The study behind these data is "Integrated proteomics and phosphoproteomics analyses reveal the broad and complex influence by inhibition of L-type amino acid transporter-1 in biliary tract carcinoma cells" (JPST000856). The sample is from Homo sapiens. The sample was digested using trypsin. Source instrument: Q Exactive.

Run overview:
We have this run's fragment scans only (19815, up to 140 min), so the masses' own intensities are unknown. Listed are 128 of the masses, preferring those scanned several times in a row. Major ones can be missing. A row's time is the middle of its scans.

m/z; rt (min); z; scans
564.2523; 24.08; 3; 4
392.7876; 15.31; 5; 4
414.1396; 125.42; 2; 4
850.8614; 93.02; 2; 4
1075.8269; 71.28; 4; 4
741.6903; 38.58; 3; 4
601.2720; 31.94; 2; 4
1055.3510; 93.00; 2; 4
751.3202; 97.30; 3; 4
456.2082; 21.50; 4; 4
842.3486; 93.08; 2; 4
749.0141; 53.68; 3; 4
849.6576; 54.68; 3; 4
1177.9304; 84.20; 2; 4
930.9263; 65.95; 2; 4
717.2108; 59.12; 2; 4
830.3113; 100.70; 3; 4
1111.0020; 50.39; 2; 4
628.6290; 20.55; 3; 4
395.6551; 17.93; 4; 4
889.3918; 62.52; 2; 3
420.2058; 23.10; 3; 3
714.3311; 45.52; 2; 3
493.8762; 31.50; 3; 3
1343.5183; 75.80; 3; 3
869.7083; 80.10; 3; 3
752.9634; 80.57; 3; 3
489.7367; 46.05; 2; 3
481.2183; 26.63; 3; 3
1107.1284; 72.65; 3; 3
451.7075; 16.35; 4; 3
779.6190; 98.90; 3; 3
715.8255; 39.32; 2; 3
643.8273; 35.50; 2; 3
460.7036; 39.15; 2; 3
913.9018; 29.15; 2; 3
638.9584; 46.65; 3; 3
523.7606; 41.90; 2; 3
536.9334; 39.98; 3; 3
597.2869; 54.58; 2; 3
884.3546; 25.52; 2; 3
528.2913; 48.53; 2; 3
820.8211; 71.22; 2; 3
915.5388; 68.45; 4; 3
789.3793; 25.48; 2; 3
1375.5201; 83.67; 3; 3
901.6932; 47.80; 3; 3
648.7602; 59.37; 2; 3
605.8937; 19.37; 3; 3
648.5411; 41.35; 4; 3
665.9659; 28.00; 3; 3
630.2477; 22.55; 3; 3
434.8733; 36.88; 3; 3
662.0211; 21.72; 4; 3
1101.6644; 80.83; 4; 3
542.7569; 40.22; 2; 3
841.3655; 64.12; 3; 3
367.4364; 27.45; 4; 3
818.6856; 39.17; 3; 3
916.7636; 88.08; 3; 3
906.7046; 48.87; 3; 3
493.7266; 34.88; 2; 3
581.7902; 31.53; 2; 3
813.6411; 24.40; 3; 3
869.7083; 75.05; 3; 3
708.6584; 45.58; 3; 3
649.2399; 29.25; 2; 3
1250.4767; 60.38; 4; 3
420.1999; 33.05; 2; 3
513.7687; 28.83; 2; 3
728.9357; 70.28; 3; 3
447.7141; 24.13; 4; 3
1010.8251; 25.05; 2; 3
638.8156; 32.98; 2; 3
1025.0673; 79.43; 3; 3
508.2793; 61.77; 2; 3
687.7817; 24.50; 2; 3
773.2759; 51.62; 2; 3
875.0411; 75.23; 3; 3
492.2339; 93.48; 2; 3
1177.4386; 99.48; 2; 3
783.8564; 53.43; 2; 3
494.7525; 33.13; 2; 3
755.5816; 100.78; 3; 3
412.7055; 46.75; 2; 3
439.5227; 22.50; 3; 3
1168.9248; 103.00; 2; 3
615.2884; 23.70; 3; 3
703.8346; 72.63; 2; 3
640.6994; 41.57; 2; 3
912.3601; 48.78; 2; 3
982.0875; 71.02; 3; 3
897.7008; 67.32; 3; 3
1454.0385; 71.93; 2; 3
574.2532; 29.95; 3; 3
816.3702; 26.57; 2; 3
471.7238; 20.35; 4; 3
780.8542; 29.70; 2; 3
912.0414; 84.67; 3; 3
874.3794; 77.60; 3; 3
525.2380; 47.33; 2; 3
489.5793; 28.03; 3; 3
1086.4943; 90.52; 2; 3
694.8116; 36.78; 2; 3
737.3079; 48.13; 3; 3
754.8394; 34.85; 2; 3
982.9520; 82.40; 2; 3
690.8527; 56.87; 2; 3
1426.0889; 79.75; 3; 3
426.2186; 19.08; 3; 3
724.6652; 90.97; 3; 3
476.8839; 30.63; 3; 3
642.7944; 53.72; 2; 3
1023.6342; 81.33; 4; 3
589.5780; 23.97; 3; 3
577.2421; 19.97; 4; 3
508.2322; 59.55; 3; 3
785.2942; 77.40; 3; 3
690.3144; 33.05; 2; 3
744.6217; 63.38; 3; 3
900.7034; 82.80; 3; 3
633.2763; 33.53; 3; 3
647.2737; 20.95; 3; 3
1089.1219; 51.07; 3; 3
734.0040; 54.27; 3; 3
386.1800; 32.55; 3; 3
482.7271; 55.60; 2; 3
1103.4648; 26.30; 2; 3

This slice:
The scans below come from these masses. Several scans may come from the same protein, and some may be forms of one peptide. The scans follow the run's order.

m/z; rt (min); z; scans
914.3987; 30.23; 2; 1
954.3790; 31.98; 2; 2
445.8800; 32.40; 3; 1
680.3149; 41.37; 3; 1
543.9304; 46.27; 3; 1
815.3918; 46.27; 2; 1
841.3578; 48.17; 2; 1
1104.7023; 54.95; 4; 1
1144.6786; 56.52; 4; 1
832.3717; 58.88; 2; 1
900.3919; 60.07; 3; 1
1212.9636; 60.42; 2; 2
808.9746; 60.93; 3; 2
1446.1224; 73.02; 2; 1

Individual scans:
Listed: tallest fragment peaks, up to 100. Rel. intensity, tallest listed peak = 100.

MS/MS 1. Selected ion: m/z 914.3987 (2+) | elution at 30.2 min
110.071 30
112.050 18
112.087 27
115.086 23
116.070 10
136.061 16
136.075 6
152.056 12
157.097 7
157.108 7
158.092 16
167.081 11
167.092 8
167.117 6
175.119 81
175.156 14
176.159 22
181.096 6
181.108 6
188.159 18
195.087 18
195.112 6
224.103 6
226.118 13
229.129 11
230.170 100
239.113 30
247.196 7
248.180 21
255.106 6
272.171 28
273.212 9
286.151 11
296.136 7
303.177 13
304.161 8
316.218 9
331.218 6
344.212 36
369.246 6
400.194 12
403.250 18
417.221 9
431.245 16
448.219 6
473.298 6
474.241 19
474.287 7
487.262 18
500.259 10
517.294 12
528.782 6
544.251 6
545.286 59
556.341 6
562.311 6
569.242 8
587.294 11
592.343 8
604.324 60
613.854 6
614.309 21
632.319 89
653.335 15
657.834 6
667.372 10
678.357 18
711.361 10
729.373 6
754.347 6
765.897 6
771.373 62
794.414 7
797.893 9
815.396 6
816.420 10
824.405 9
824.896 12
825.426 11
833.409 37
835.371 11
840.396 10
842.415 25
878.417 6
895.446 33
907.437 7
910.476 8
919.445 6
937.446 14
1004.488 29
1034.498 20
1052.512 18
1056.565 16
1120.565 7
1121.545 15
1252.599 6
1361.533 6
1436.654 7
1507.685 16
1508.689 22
Fragment assignments:
175.119  y1+ +R
303.177  y2+ +Q
417.221  y3+ +N
835.371  y7+
344.212  b1+ +[+229.1629]-N
431.245  b2+ +S
545.286  b3+ +N
632.319  b4+ +S
729.373  b5+ +P
157.108  y1-H2O+
158.092  y1-NH3+
286.151  y2-NH3+
400.194  y3-NH3+
500.259  y4-CH4SO+
771.373  y7-CH4SO+
614.309  b4-H2O+
711.361  b5-H2O+
895.446  b7-H3PO4+
316.218  a1+
403.250  a2+
517.294  a3+
604.324  a4+
112.087  imm R-NH3
230.170  whole tag
Match: [+229.1629]-NSNSPPS[+79.9663]PSSM[+15.9949]NQR
Conf.: secure, 98%

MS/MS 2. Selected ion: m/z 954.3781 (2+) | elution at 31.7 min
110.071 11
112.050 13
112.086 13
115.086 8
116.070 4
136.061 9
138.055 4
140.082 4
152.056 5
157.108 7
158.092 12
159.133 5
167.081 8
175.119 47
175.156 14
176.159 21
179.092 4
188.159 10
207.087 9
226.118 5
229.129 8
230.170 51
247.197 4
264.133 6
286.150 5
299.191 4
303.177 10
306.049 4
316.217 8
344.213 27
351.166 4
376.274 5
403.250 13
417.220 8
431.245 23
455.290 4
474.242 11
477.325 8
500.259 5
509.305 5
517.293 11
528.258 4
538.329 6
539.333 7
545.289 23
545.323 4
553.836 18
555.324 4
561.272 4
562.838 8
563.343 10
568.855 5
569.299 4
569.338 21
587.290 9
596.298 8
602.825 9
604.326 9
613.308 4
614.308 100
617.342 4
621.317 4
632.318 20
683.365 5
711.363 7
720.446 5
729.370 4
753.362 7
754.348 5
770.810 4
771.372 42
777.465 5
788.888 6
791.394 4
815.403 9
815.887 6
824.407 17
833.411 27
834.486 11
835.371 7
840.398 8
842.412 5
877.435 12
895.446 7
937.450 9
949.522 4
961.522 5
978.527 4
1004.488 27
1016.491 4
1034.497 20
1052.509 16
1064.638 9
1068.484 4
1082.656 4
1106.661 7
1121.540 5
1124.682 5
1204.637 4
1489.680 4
Compared with scan 1, the neutral mass is about 79.96 Da heavier. The peaks in common include scan 1's b1+, b2+, b3+, b4+, b5+, y1+, y2+ and y3+.
Fragment assignments:
175.119  y1+ +R
303.177  y2+ +Q
417.220  y3+ +N
344.213  b1+ +[+229.1629]-N
431.245  b2+ +S
545.289  b3+ +N
632.318  b4+ +S
729.370  b5+ +P
157.108  y1-H2O+
158.092  y1-NH3+
286.150  y2-NH3+
500.259  y4-CH4SO+
587.290  y5-CH4SO+
528.258  b3-NH3+
614.308  b4-H2O+
711.363  b5-H2O+
895.446  b7-H3PO4+
316.217  a1+
403.250  a2+
517.293  a3+
604.326  a4+
112.086  imm R-NH3
230.170  whole tag
Match: [+229.1629]-NSNSPPS[+79.9663]PS[+79.9663]SM[+15.9949]NQR
Conf.: uncertain, 50%
Other candidates: [+229.1629]-NSNSPPS[+79.9663]PSS[+79.9663]M[+15.9949]NQR, uncertain, 40%; [+229.1629]-NSNSPPSPS[+79.9663]S[+79.9663]M[+15.9949]NQR, outside chance, 10%
The doubt is over which residue is modified.

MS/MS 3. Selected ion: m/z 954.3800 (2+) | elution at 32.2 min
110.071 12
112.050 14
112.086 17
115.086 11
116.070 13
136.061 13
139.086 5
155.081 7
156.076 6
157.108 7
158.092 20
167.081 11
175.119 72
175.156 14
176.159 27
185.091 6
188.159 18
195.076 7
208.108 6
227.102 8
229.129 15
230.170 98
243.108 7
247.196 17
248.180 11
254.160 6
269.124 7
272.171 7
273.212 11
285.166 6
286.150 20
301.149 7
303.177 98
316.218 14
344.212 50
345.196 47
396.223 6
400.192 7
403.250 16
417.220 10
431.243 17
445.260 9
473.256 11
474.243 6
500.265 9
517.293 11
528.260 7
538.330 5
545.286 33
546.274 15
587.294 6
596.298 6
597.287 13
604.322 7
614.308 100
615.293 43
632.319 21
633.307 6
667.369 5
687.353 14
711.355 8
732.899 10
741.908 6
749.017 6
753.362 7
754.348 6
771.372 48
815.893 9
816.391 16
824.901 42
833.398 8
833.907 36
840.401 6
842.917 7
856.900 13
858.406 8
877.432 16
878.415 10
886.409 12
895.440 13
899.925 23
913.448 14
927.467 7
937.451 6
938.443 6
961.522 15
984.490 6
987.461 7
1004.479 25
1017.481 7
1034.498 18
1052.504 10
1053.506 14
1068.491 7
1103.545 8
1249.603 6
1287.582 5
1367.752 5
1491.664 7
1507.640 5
Fragment assignments:
175.119  y1+ +R
303.177  y2+ +Q
417.220  y3+ +N
344.212  b1+ +[+229.1629]-N
431.243  b2+ +S
545.286  b3+ +N
632.319  b4+ +S
913.448  b7+ +PPS
157.108  y1-H2O+
158.092  y1-NH3+
285.166  y2-H2O+
286.150  y2-NH3+
400.192  y3-NH3+
528.260  b3-NH3+
614.308  b4-H2O+
615.293  b4-NH3+
711.355  b5-H2O+
895.440  b7-H2O+
316.218  a1+
403.250  a2+
517.293  a3+
604.322  a4+
112.086  imm R-NH3
230.170  whole tag
Match: [+229.1629]-NSNSPPSPS[+79.9663]S[+79.9663]M[+15.9949]NQR
Conf.: uncertain, 40%
Other candidates: [+229.1629]-NSNSPPS[+79.9663]PS[+79.9663]SM[+15.9949]NQR, outside chance, 35%; [+229.1629]-NSNSPPS[+79.9663]PSS[+79.9663]M[+15.9949]NQR, outside chance, 25%
The doubt is over which residue is modified.

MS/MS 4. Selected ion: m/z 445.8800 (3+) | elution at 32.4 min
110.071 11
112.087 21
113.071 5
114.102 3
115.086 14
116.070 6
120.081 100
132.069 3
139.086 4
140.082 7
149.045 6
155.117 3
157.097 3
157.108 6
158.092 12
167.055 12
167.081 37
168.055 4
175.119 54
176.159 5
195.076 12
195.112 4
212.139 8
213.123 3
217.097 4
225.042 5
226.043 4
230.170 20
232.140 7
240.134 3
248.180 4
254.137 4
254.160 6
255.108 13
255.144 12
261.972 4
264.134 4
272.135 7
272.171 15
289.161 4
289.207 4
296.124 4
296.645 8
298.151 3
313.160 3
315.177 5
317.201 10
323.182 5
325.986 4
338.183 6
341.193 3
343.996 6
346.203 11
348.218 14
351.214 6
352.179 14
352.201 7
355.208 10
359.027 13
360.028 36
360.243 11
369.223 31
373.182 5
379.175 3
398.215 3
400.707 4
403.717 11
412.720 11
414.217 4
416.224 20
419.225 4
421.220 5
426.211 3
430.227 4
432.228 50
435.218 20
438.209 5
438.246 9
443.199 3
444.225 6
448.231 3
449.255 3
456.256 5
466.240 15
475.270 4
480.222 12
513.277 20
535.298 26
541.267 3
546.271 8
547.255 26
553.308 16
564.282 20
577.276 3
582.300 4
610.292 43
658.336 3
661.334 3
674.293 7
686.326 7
Fragment assignments:
175.119  y1+ +R
272.171  y2+ +P
369.223  y3+ +P
317.201  b1+ +[+229.1629]-S
432.228  b2+ +D
547.255  b3+ +D
352.179  b4++ +R
400.707  b5++ +P
157.108  y1-H2O+
158.092  y1-NH3+
254.160  y2-H2O+
255.144  y2-NH3+
351.214  y3-H2O+
352.201  y3-NH3+
438.246  y4-H3PO4+
535.298  y5-H3PO4+
346.203  y6-H3PO4++
403.717  y7-H3PO4++
414.217  b2-H2O+
686.326  b4-NH3+
435.218  b6-H3PO4++
289.207  a1+
112.087  imm R-NH3
230.170  whole tag
Match: [+229.1629]-SDDRPS[+79.9663]PPR
Conf.: secure, 99%

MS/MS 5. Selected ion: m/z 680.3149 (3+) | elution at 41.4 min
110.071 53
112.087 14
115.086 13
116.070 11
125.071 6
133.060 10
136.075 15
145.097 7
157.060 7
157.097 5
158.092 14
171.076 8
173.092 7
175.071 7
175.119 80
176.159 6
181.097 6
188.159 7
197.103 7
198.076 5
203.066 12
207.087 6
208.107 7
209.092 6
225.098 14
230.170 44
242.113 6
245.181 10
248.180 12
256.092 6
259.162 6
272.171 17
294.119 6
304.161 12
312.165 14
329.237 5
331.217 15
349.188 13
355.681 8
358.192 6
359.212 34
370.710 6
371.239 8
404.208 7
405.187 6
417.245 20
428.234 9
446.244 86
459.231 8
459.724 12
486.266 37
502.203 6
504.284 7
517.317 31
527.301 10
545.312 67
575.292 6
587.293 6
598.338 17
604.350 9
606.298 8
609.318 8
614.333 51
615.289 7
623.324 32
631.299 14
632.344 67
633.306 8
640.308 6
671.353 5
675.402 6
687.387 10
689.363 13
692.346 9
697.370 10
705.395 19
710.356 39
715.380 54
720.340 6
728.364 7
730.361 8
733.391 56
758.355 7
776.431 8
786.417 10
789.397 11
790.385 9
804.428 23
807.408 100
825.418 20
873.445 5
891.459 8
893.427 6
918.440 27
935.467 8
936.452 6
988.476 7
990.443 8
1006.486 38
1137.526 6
Fragment assignments:
175.119  y1+ +R
304.161  y2+ +E
417.245  y3+ +L
359.212  b1+ +[+229.1629]-E
446.244  b2+ +S
545.312  b3+ +V
632.344  b4+ +S
733.391  b5+ +T
804.428  b6+ +A
891.459  b7+ +S
1006.486  b8+ +D
158.092  y1-NH3+
486.266  y4-H3PO4+
623.324  y5-H3PO4+
312.165  y5-H3PO4++
710.356  y6-H3PO4+
355.681  y6-H3PO4++
807.408  y7-H3PO4+
404.208  y7-H3PO4++
935.467  y8-H3PO4+
1137.526  y10-H3PO4+
428.234  b2-H2O+
527.301  b3-H2O+
614.333  b4-H2O+
715.380  b5-H2O+
786.417  b6-H2O+
873.445  b7-H2O+
988.476  b8-H2O+
331.217  a1+
517.317  a3+
604.350  a4+
705.395  a5+
776.431  a6+
145.097  internal TA-CO
173.092  internal TA
175.071  internal SD-CO
197.103  internal SH-CO
203.066  internal SD
207.087  internal SH-H2O
225.098  internal SH
110.071  imm H
112.087  imm R-NH3
230.170  whole tag
Match: [+229.1629]-ESVSTASDQPSHS[+79.9663]LER
Conf.: secure, 99%

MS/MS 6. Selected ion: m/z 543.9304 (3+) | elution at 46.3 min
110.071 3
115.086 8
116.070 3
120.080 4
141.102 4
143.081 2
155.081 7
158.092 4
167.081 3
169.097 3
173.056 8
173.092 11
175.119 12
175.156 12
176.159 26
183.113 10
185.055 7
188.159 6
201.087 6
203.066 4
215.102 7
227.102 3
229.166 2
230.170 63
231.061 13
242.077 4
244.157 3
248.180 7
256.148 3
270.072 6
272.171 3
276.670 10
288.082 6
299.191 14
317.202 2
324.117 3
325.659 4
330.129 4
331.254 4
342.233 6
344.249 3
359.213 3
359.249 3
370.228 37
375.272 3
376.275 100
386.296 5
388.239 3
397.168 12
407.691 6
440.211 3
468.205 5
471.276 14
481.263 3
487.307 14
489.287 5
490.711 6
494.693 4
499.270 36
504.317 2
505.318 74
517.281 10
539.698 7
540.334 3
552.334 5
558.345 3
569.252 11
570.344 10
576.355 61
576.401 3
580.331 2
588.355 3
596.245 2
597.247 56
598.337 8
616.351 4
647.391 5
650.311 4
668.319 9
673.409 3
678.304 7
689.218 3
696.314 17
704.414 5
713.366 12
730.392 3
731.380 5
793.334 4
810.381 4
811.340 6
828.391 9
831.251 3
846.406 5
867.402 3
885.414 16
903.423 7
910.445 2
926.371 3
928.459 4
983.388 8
Fragment assignments:
376.275  y1+ +K[+229.1629]
505.318  y2+ +E
576.355  y3+ +A
647.391  y4+ +A
704.414  y5+ +G
397.168  b1+ +[+229.1629]-S[+79.9663]
468.205  b2+ +A
597.247  b3+ +E
696.314  b4+ +V
811.340  b5+ +D
926.371  b6+ +D
983.388  b7+ +G
359.249  y1-NH3+
487.307  y2-H2O+
244.157  y2-H2O++
558.345  y3-H2O+
370.228  b2-H3PO4+
499.270  b3-H3PO4+
598.337  b4-H3PO4+
678.304  b4-H2O+
713.366  b5-H3PO4+
793.334  b5-H2O+
828.391  b6-H3PO4+
885.414  b7-H3PO4+
440.211  a2+
569.252  a3+
668.319  a4+
115.086  internal AA-CO
143.081  internal AA
173.056  internal DG
173.092  internal AE-CO
201.087  internal AE
203.066  internal DD-CO
215.102  internal VD
231.061  internal DD
288.082  internal DDG
330.129  internal VDD
230.170  whole tag
Match: [+229.1629]-S[+79.9663]AEVDDGAAEK[+229.1629]
Conf.: secure, 99%

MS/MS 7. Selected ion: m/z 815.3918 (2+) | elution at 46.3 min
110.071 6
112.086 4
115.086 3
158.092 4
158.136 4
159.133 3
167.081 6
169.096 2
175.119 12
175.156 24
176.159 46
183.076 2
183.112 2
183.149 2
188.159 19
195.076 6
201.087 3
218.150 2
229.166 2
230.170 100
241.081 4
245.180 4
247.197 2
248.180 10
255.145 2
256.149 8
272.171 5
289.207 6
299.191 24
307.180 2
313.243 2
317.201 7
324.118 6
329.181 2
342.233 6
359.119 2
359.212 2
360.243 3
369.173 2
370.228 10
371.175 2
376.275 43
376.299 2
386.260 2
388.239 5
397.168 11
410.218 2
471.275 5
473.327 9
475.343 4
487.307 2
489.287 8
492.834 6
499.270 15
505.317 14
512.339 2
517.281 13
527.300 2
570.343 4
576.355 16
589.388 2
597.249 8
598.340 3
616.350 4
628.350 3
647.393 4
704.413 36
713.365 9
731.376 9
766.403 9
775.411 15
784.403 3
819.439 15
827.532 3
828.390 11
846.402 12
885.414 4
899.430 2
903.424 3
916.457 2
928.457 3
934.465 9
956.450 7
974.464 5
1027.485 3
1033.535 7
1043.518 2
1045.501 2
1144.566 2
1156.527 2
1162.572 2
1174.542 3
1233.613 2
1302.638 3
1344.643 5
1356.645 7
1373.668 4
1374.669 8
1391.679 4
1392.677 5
The same neutral mass as scan 6, at another charge and at about the same time. Shared peaks include that scan's b1+, b3+, y1+, y2+, y3+, y4+ and y5+.
Fragment assignments:
376.275  y1+ +K[+229.1629]
505.317  y2+ +E
576.355  y3+ +A
647.393  y4+ +A
704.413  y5+ +G
819.439  y6+ +D
934.465  y7+ +D
1033.535  y8+ +V
1162.572  y9+ +E
1233.613  y10+ +A
397.168  b1+ +[+229.1629]-S[+79.9663]
597.249  b3+ +AE
487.307  y2-H2O+
916.457  y7-H2O+
1144.566  y9-H2O+
370.228  b2-H3PO4+
499.270  b3-H3PO4+
598.340  b4-H3PO4+
713.365  b5-H3PO4+
828.390  b6-H3PO4+
885.414  b7-H3PO4+
956.450  b8-H3PO4+
1027.485  b9-H3PO4+
1156.527  b10-H3PO4+
369.173  a1+
766.403  p-H3PO4++
359.119  internal DDGA
230.170  whole tag
Match: [+229.1629]-S[+79.9663]AEVDDGAAEK[+229.1629]
Conf.: secure, 99%

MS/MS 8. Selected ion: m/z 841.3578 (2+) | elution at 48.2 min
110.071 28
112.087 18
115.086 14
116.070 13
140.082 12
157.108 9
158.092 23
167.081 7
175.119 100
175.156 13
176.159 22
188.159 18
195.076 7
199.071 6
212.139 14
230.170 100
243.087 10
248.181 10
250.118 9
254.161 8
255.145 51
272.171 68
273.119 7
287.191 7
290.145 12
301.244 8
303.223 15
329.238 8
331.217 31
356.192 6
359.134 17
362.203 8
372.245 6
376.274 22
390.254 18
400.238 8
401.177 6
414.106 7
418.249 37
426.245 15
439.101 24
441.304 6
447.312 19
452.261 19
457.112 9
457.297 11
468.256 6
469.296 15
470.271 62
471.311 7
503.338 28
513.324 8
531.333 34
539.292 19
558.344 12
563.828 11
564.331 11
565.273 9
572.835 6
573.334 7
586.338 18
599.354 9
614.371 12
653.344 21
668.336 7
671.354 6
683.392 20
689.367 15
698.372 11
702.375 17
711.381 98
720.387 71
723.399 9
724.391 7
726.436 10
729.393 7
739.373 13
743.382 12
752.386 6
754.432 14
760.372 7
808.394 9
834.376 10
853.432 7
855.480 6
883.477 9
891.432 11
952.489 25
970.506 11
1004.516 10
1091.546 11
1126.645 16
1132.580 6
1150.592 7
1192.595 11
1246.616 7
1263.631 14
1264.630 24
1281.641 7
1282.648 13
Fragment assignments:
175.119  y1+ +R
272.171  y2+ +P
470.271  y4+ +PT
331.217  b1+ +[+229.1629]-T
418.249  b2+ +S
531.333  b3+ +L
157.108  y1-H2O+
158.092  y1-NH3+
254.161  y2-H2O+
255.145  y2-NH3+
356.192  y3-NH3+
452.261  y4-H2O+
539.292  y5-H3PO4+
668.336  y6-H3PO4+
739.373  y7-H3PO4+
400.238  b2-H2O+
513.324  b3-H2O+
614.371  b4-CH4SO+
303.223  a1+
390.254  a2+
503.338  a3+
112.087  imm R-NH3
230.170  whole tag
Match: [+229.1629]-TSLM[+15.9949]S[+79.9663]AES[+79.9663]PTPR
Conf.: probable, 95%

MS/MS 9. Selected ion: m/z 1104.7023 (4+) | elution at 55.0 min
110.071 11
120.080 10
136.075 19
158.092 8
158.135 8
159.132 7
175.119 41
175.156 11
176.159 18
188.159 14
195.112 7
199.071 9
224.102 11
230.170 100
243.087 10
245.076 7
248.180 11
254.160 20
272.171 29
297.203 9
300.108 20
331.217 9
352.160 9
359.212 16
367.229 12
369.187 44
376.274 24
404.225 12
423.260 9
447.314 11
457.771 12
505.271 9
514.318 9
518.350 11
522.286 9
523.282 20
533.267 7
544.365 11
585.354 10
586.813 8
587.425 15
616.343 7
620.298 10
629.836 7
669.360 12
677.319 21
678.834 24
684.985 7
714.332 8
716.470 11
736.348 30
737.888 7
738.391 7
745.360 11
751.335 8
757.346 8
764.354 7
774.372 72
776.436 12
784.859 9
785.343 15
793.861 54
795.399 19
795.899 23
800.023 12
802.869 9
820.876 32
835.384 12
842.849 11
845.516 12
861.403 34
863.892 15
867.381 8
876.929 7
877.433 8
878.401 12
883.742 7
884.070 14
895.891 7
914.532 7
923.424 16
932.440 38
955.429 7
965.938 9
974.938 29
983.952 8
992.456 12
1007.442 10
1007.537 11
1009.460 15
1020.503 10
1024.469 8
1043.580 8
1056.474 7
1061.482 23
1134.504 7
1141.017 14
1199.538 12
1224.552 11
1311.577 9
Fragment assignments:
175.119  y1+ +R
404.225  y3+ +TQ
533.267  y4+ +E
620.298  y5+ +S
677.319  y6+ +G
774.372  y7+ +P
861.403  y8+ +S
932.440  y9+ +A
1061.482  y10+ +E
1224.552  y11+ +Y
1311.577  y12+ +S
359.212  b1+ +[+229.1629]-E
923.424  b6+
669.360  b8++ +GK[+229.1629]
737.888  b9++ +H
795.399  b10++ +D
876.929  b11++ +Y
158.092  y1-NH3+
757.346  y7-NH3+
1134.504  b16-H3PO4++
331.217  a1+
110.071  imm H
136.075  imm Y
230.170  whole tag
738.391  b9++ isotope
795.899  b10++ isotope
877.433  b11++ isotope
Match: [+229.1629]-EYGSQEGK[+229.1629]HDYDDS[+79.9663]SEEQS[+79.9663]AEDSYEASPGSETQR
Conf.: uncertain, 40%
Other candidates: [+229.1629]-EYGSQEGK[+229.1629]HDYDDSS[+79.9663]EEQS[+79.9663]AEDSYEASPGSETQR, outside chance, 30%; [+229.1629]-EYGSQEGK[+229.1629]HDYDDS[+79.9663]S[+79.9663]EEQSAEDSYEASPGSETQR, outside chance, 10%; other, outside chance, 20%
The doubt is over which residue is modified.

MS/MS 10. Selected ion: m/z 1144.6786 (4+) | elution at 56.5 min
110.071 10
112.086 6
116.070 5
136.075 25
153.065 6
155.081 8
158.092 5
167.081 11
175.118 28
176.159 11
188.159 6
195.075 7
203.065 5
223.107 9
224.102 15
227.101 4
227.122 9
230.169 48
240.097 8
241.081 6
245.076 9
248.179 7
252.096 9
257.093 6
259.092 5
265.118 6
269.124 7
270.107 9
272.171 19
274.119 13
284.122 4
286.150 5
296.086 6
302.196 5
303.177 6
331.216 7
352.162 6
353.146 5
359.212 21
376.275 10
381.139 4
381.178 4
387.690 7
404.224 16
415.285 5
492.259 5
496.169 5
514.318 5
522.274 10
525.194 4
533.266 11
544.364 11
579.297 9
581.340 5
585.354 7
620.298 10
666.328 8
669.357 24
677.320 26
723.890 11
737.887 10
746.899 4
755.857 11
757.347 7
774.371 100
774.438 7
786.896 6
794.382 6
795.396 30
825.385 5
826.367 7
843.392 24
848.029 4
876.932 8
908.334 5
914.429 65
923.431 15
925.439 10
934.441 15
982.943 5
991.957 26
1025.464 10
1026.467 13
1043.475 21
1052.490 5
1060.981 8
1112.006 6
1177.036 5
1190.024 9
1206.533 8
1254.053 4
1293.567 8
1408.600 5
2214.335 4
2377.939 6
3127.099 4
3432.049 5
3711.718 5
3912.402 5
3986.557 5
Fragment assignments:
175.118  y1+ +R
303.177  y2+ +Q
404.224  y3+ +T
533.266  y4+ +E
620.298  y5+ +S
677.320  y6+ +G
774.371  y7+ +P
387.690  y7++
359.212  b1+ +[+229.1629]-E
522.274  b2+ +Y
579.297  b3+ +G
666.328  b4+ +S
794.382  b5+ +Q
923.431  b6+ +E
669.357  b8++ +GK[+229.1629]
737.887  b9++ +H
492.259  b9+++
795.396  b10++ +D
876.932  b11++ +Y
934.441  b12++ +D
991.957  b13++ +D
158.092  y1-NH3+
286.150  y2-NH3+
757.347  y7-NH3+
843.392  y8-H3PO4+
914.429  y9-H3PO4+
1043.475  y10-H3PO4+
1206.533  y11-H3PO4+
1293.567  y12-H3PO4+
1408.600  y13-H3PO4+
925.439  b12-H2O++
1026.467  b14-H3PO4++
331.216  a1+
155.081  internal PG
203.065  internal DS
241.081  internal EE-H2O
245.076  internal ED
259.092  internal EE
415.285  internal GK[+229.1629]
110.071  imm H
112.086  imm R-NH3
136.075  imm Y
230.169  whole tag
Match: [+229.1629]-EYGSQEGK[+229.1629]HDYDDS[+79.9663]S[+79.9663]EEQS[+79.9663]AEDSYEAS[+79.9663]PGSETQR
Conf.: secure, 98%

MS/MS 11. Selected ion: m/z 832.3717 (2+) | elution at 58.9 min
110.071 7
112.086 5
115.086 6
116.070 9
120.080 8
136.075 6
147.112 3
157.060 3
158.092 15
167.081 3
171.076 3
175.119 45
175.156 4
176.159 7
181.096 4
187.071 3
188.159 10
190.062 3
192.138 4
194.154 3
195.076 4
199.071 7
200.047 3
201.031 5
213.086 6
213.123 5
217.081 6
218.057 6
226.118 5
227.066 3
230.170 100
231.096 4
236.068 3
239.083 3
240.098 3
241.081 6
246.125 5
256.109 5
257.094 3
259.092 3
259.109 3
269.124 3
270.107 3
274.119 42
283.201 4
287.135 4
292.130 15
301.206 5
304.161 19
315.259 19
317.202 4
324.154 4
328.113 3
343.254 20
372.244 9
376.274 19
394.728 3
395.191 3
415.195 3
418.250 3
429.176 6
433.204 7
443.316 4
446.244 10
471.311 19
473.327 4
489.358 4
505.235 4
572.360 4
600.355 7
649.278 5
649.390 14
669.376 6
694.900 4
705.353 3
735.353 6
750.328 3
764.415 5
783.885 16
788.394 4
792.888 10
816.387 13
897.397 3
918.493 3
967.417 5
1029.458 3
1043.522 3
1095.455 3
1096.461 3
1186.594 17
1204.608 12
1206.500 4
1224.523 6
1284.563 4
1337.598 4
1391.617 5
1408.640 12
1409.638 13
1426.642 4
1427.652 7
Fragment assignments:
175.119  y1+ +R
304.161  y2+ +E
433.204  y3+ +E
649.278  y5+ +SE
750.328  y6+ +T
897.397  y7+ +F
343.254  b1+ +[+229.1629]-I
471.311  b2+ +Q
600.355  b3+ +E
158.092  y1-NH3+
287.135  y2-NH3+
415.195  y3-H2O+
1095.455  y9-H3PO4+
669.376  b4-H3PO4+
315.259  a1+
443.316  a2+
572.360  a3+
112.086  imm R-NH3
120.080  imm F
230.170  whole tag
1096.461  y9-H3PO4+ isotope
Match: [+229.1629]-IQES[+79.9663]FTSEEER
Conf.: secure, 99%

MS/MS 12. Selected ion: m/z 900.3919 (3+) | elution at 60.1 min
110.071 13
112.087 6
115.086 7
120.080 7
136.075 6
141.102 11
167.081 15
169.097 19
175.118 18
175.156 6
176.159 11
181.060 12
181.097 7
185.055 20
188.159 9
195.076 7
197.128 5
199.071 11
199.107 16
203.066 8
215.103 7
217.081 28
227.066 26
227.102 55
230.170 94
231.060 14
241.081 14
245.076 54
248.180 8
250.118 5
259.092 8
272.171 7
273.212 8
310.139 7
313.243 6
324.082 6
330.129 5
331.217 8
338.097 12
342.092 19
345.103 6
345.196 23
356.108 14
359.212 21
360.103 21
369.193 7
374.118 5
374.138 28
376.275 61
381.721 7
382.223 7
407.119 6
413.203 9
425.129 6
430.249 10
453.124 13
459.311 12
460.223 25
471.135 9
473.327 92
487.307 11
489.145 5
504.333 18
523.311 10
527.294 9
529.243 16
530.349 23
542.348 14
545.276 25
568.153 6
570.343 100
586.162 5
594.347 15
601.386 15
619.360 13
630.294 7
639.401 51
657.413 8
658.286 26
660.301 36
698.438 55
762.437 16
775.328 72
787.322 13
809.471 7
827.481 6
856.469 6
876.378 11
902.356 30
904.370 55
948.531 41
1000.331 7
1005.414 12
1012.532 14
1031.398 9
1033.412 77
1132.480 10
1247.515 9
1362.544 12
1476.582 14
Fragment assignments:
376.275  y1+ +K[+229.1629]
473.327  y2+ +P
369.193  y4++ +PS[+79.9663]
359.212  b1+ +[+229.1629]-E
430.249  b2+ +A
545.276  b3+ +D
660.301  b4+ +D
775.328  b5+ +D
904.370  b6+ +E
1033.412  b7+ +E
1132.480  b8+ +V
1247.515  b9+ +D
1362.544  b10+ +D
1476.582  b11+ +N
542.348  y3-H3PO4+
639.401  y4-H3PO4+
1012.532  y7-H3PO4+
331.217  a1+
876.378  a6+
1005.414  a7+
330.129  internal VDD
342.092  internal DDE-H2O
345.103  internal DDN
356.108  internal DEE-H2O
360.103  internal DDE
374.118  internal DEE
374.138  internal PEM[+15.9949]
489.145  internal DDEE
230.170  whole tag
Match: [+229.1629]-EADDDEEVDDNIPEM[+15.9949]PS[+79.9663]PK[+229.1629]
Conf.: secure, 99%

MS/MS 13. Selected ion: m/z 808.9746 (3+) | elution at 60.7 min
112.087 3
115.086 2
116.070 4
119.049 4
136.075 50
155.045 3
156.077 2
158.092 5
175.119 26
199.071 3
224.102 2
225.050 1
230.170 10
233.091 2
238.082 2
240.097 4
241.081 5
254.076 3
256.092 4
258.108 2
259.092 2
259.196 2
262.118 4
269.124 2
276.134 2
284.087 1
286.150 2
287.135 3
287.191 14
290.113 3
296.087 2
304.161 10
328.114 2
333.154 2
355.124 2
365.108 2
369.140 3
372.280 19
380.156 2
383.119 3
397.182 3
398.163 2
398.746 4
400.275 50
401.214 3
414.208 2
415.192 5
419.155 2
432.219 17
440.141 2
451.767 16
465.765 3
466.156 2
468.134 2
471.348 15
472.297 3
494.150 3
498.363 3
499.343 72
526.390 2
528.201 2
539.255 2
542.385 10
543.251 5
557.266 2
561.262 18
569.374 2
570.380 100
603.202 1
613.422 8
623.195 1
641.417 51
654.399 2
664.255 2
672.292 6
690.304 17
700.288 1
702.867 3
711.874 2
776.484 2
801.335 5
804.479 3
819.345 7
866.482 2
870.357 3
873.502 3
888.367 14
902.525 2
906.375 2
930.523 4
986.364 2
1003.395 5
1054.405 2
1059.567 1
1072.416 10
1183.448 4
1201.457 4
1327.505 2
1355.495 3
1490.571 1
Fragment assignments:
175.119  y1+ +R
304.161  y2+ +E
432.219  y3+ +Q
561.262  y4+ +E
690.304  y5+ +E
819.345  y6+ +E
287.191  b1+ +[+229.1629]-G
400.275  b2+ +L
499.343  b3+ +V
570.380  b4+ +A
641.417  b5+ +A
804.479  b6+ +Y
158.092  y1-NH3+
286.150  y2-H2O+
287.135  y2-NH3+
414.208  y3-H2O+
415.192  y3-NH3+
543.251  y4-H2O+
672.292  y5-H2O+
801.335  y6-H2O+
888.367  y7-H3PO4+
1003.395  y8-H3PO4+
873.502  b7-H3PO4+
930.523  b8-H3PO4+
1059.567  b9-H3PO4+
259.196  a1+
372.280  a2+
471.348  a3+
542.385  a4+
613.422  a5+
776.484  a6+
240.097  internal EQ-H2O
241.081  internal EE-H2O
258.108  internal EQ
259.092  internal EE
112.087  imm R-NH3
136.075  imm Y
230.170  whole tag
Match: [+229.1629]-GLVAAYS[+79.9663]GES[+79.9663]DS[+79.9663]EEEQER
Conf.: secure, 98%

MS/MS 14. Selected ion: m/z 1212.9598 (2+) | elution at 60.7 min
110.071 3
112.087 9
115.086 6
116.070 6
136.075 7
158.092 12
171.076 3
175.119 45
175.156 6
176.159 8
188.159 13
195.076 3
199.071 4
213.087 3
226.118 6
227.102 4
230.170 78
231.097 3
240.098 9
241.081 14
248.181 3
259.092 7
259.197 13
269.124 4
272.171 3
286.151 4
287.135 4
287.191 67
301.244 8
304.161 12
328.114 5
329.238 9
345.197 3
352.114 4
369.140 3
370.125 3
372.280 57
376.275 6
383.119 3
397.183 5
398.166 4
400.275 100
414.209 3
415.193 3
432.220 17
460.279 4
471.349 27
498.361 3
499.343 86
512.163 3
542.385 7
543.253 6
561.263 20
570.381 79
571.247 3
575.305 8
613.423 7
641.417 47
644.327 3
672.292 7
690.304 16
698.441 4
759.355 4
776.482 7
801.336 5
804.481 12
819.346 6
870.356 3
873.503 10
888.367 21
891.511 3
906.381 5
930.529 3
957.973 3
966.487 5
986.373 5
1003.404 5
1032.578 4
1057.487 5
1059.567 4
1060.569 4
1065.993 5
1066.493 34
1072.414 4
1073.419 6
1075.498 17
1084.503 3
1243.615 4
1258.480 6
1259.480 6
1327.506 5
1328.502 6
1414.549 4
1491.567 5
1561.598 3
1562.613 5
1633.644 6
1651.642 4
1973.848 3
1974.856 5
The same neutral mass as scan 13, in a different charge state and at about the same time. The peaks in common include scan 13's b5+, b6+, y1+, y2+, y3+, y4+, y5+ and y6+.
Fragment assignments:
175.119  y1+ +R
304.161  y2+ +E
432.220  y3+ +Q
561.263  y4+ +E
690.304  y5+ +E
819.346  y6+ +E
287.191  b1+ +[+229.1629]-G
400.275  b2+ +L
499.343  b3+ +V
570.381  b4+ +A
641.417  b5+ +A
804.481  b6+ +Y
158.092  y1-NH3+
286.151  y2-H2O+
287.135  y2-NH3+
414.209  y3-H2O+
415.193  y3-NH3+
543.253  y4-H2O+
672.292  y5-H2O+
801.336  y6-H2O+
888.367  y7-H3PO4+
1003.404  y8-H3PO4+
873.503  b7-H3PO4+
930.529  b8-H3PO4+
1059.567  b9-H3PO4+
259.197  a1+
372.280  a2+
471.349  a3+
542.385  a4+
613.423  a5+
776.482  a6+
231.097  internal EE-CO
241.081  internal EE-H2O
259.092  internal EE
112.087  imm R-NH3
136.075  imm Y
230.170  whole tag
1060.569  b9-H3PO4+ isotope
Match: [+229.1629]-GLVAAYS[+79.9663]GES[+79.9663]DS[+79.9663]EEEQER
Conf.: secure, 98%

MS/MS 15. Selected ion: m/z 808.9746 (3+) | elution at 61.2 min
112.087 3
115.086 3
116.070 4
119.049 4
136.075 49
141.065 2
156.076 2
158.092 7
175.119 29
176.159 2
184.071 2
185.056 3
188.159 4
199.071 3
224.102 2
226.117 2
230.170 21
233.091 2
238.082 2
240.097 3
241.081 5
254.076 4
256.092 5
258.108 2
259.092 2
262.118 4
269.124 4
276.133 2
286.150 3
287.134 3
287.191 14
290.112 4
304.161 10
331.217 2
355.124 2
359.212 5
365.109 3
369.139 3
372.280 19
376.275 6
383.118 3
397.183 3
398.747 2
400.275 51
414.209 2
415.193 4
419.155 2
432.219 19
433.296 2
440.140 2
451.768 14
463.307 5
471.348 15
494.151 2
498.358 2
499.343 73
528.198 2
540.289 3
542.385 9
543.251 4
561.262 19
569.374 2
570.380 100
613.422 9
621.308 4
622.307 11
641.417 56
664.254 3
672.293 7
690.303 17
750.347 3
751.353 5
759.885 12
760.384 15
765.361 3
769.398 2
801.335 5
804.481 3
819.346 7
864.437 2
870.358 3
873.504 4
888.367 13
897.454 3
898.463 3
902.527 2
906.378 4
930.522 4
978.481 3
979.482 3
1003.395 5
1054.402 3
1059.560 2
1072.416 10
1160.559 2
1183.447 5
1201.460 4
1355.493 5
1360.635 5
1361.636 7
Same precursor as scan 13. The peaks in common include that scan's b5+, b6+, y1+, y2+, y3+, y4+, y5+ and y6+.
Fragment assignments:
175.119  y1+ +R
304.161  y2+ +E
432.219  y3+ +Q
561.262  y4+ +E
690.303  y5+ +E
819.346  y6+ +E
287.191  b1+ +[+229.1629]-G
400.275  b2+ +L
499.343  b3+ +V
570.380  b4+ +A
641.417  b5+ +A
804.481  b6+ +Y
158.092  y1-NH3+
286.150  y2-H2O+
287.134  y2-NH3+
414.209  y3-H2O+
415.193  y3-NH3+
543.251  y4-H2O+
672.293  y5-H2O+
801.335  y6-H2O+
888.367  y7-H3PO4+
1003.395  y8-H3PO4+
873.504  b7-H3PO4+
930.522  b8-H3PO4+
1059.560  b9-H3PO4+
372.280  a2+
471.348  a3+
542.385  a4+
613.422  a5+
240.097  internal EQ-H2O
241.081  internal EE-H2O
258.108  internal EQ
259.092  internal EE
112.087  imm R-NH3
136.075  imm Y
230.170  whole tag
Match: [+229.1629]-GLVAAYS[+79.9663]GES[+79.9663]DS[+79.9663]EEEQER
Conf.: secure, 98%

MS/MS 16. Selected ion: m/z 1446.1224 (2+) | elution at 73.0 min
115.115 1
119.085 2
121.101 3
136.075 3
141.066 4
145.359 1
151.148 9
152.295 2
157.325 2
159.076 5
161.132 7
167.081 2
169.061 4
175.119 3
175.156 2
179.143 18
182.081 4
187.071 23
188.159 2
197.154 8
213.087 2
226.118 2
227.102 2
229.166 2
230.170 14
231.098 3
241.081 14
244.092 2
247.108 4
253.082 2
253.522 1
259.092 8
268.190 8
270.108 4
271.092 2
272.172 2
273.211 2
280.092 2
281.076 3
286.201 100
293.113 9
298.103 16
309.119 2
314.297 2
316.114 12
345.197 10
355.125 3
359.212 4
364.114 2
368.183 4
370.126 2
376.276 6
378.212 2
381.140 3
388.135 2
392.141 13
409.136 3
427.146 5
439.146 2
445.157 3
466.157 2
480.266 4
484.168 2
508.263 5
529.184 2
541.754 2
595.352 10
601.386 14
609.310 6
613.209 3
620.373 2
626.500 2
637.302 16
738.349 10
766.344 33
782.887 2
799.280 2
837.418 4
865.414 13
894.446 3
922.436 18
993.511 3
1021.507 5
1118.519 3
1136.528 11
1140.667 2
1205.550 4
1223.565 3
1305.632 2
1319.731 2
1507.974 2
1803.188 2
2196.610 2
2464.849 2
Fragment assignments: none made
Match: none found

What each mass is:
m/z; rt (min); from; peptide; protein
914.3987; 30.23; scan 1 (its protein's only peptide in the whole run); [+229.1629]-NSNSPPS[+79.9663]PSSM[+15.9949]NQR; IRF2BP2 (rests on one peptide)
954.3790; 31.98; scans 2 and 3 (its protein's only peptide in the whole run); [+229.1629]-NSNSPPS[+79.9663]PS[+79.9663]SM[+15.9949]NQR (site uncertain); IRF2BP2 (rests on one peptide)
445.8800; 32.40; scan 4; [+229.1629]-SDDRPS[+79.9663]PPR; RBM10
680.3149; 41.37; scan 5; [+229.1629]-ESVSTASDQPSHS[+79.9663]LER; PARD3
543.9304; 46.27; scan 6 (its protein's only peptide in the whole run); [+229.1629]-S[+79.9663]AEVDDGAAEK[+229.1629]; HEATR5A (rests on one peptide)
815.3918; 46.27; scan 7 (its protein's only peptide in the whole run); [+229.1629]-S[+79.9663]AEVDDGAAEK[+229.1629]; HEATR5A (rests on one peptide)
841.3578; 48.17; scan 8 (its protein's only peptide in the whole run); [+229.1629]-TSLM[+15.9949]S[+79.9663]AES[+79.9663]PTPR; PSEN2 (rests on one peptide)
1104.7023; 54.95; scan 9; [+229.1629]-EYGSQEGK[+229.1629]HDYDDS[+79.9663]SEEQS[+79.9663]AEDSYEASPGSETQR (site uncertain); RBM10
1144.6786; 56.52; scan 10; [+229.1629]-EYGSQEGK[+229.1629]HDYDDS[+79.9663]S[+79.9663]EEQS[+79.9663]AEDSYEAS[+79.9663]PGSETQR; RBM10
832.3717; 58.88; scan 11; [+229.1629]-IQES[+79.9663]FTSEEER; PARD3
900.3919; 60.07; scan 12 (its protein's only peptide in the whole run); [+229.1629]-EADDDEEVDDNIPEM[+15.9949]PS[+79.9663]PK[+229.1629]; DNMT1 (rests on one peptide)
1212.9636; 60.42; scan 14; [+229.1629]-GLVAAYS[+79.9663]GES[+79.9663]DS[+79.9663]EEEQER; RBM10
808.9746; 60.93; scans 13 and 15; [+229.1629]-GLVAAYS[+79.9663]GES[+79.9663]DS[+79.9663]EEEQER; RBM10
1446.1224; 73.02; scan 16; unassigned; -

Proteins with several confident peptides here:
- Scans 4, 9, 10, 13, 14 and 15: 3 peptides of RNA-binding protein 10 (RBM10, P98175). These scans cover residues 47-80 and 718-744 of its 930 residues.
- Scans 5 and 11: 2 peptides of Partitioning defective 3 homolog (PARD3, Q8TEW0). These scans cover residues 961-976 and 1043-1053 of its 1356 residues.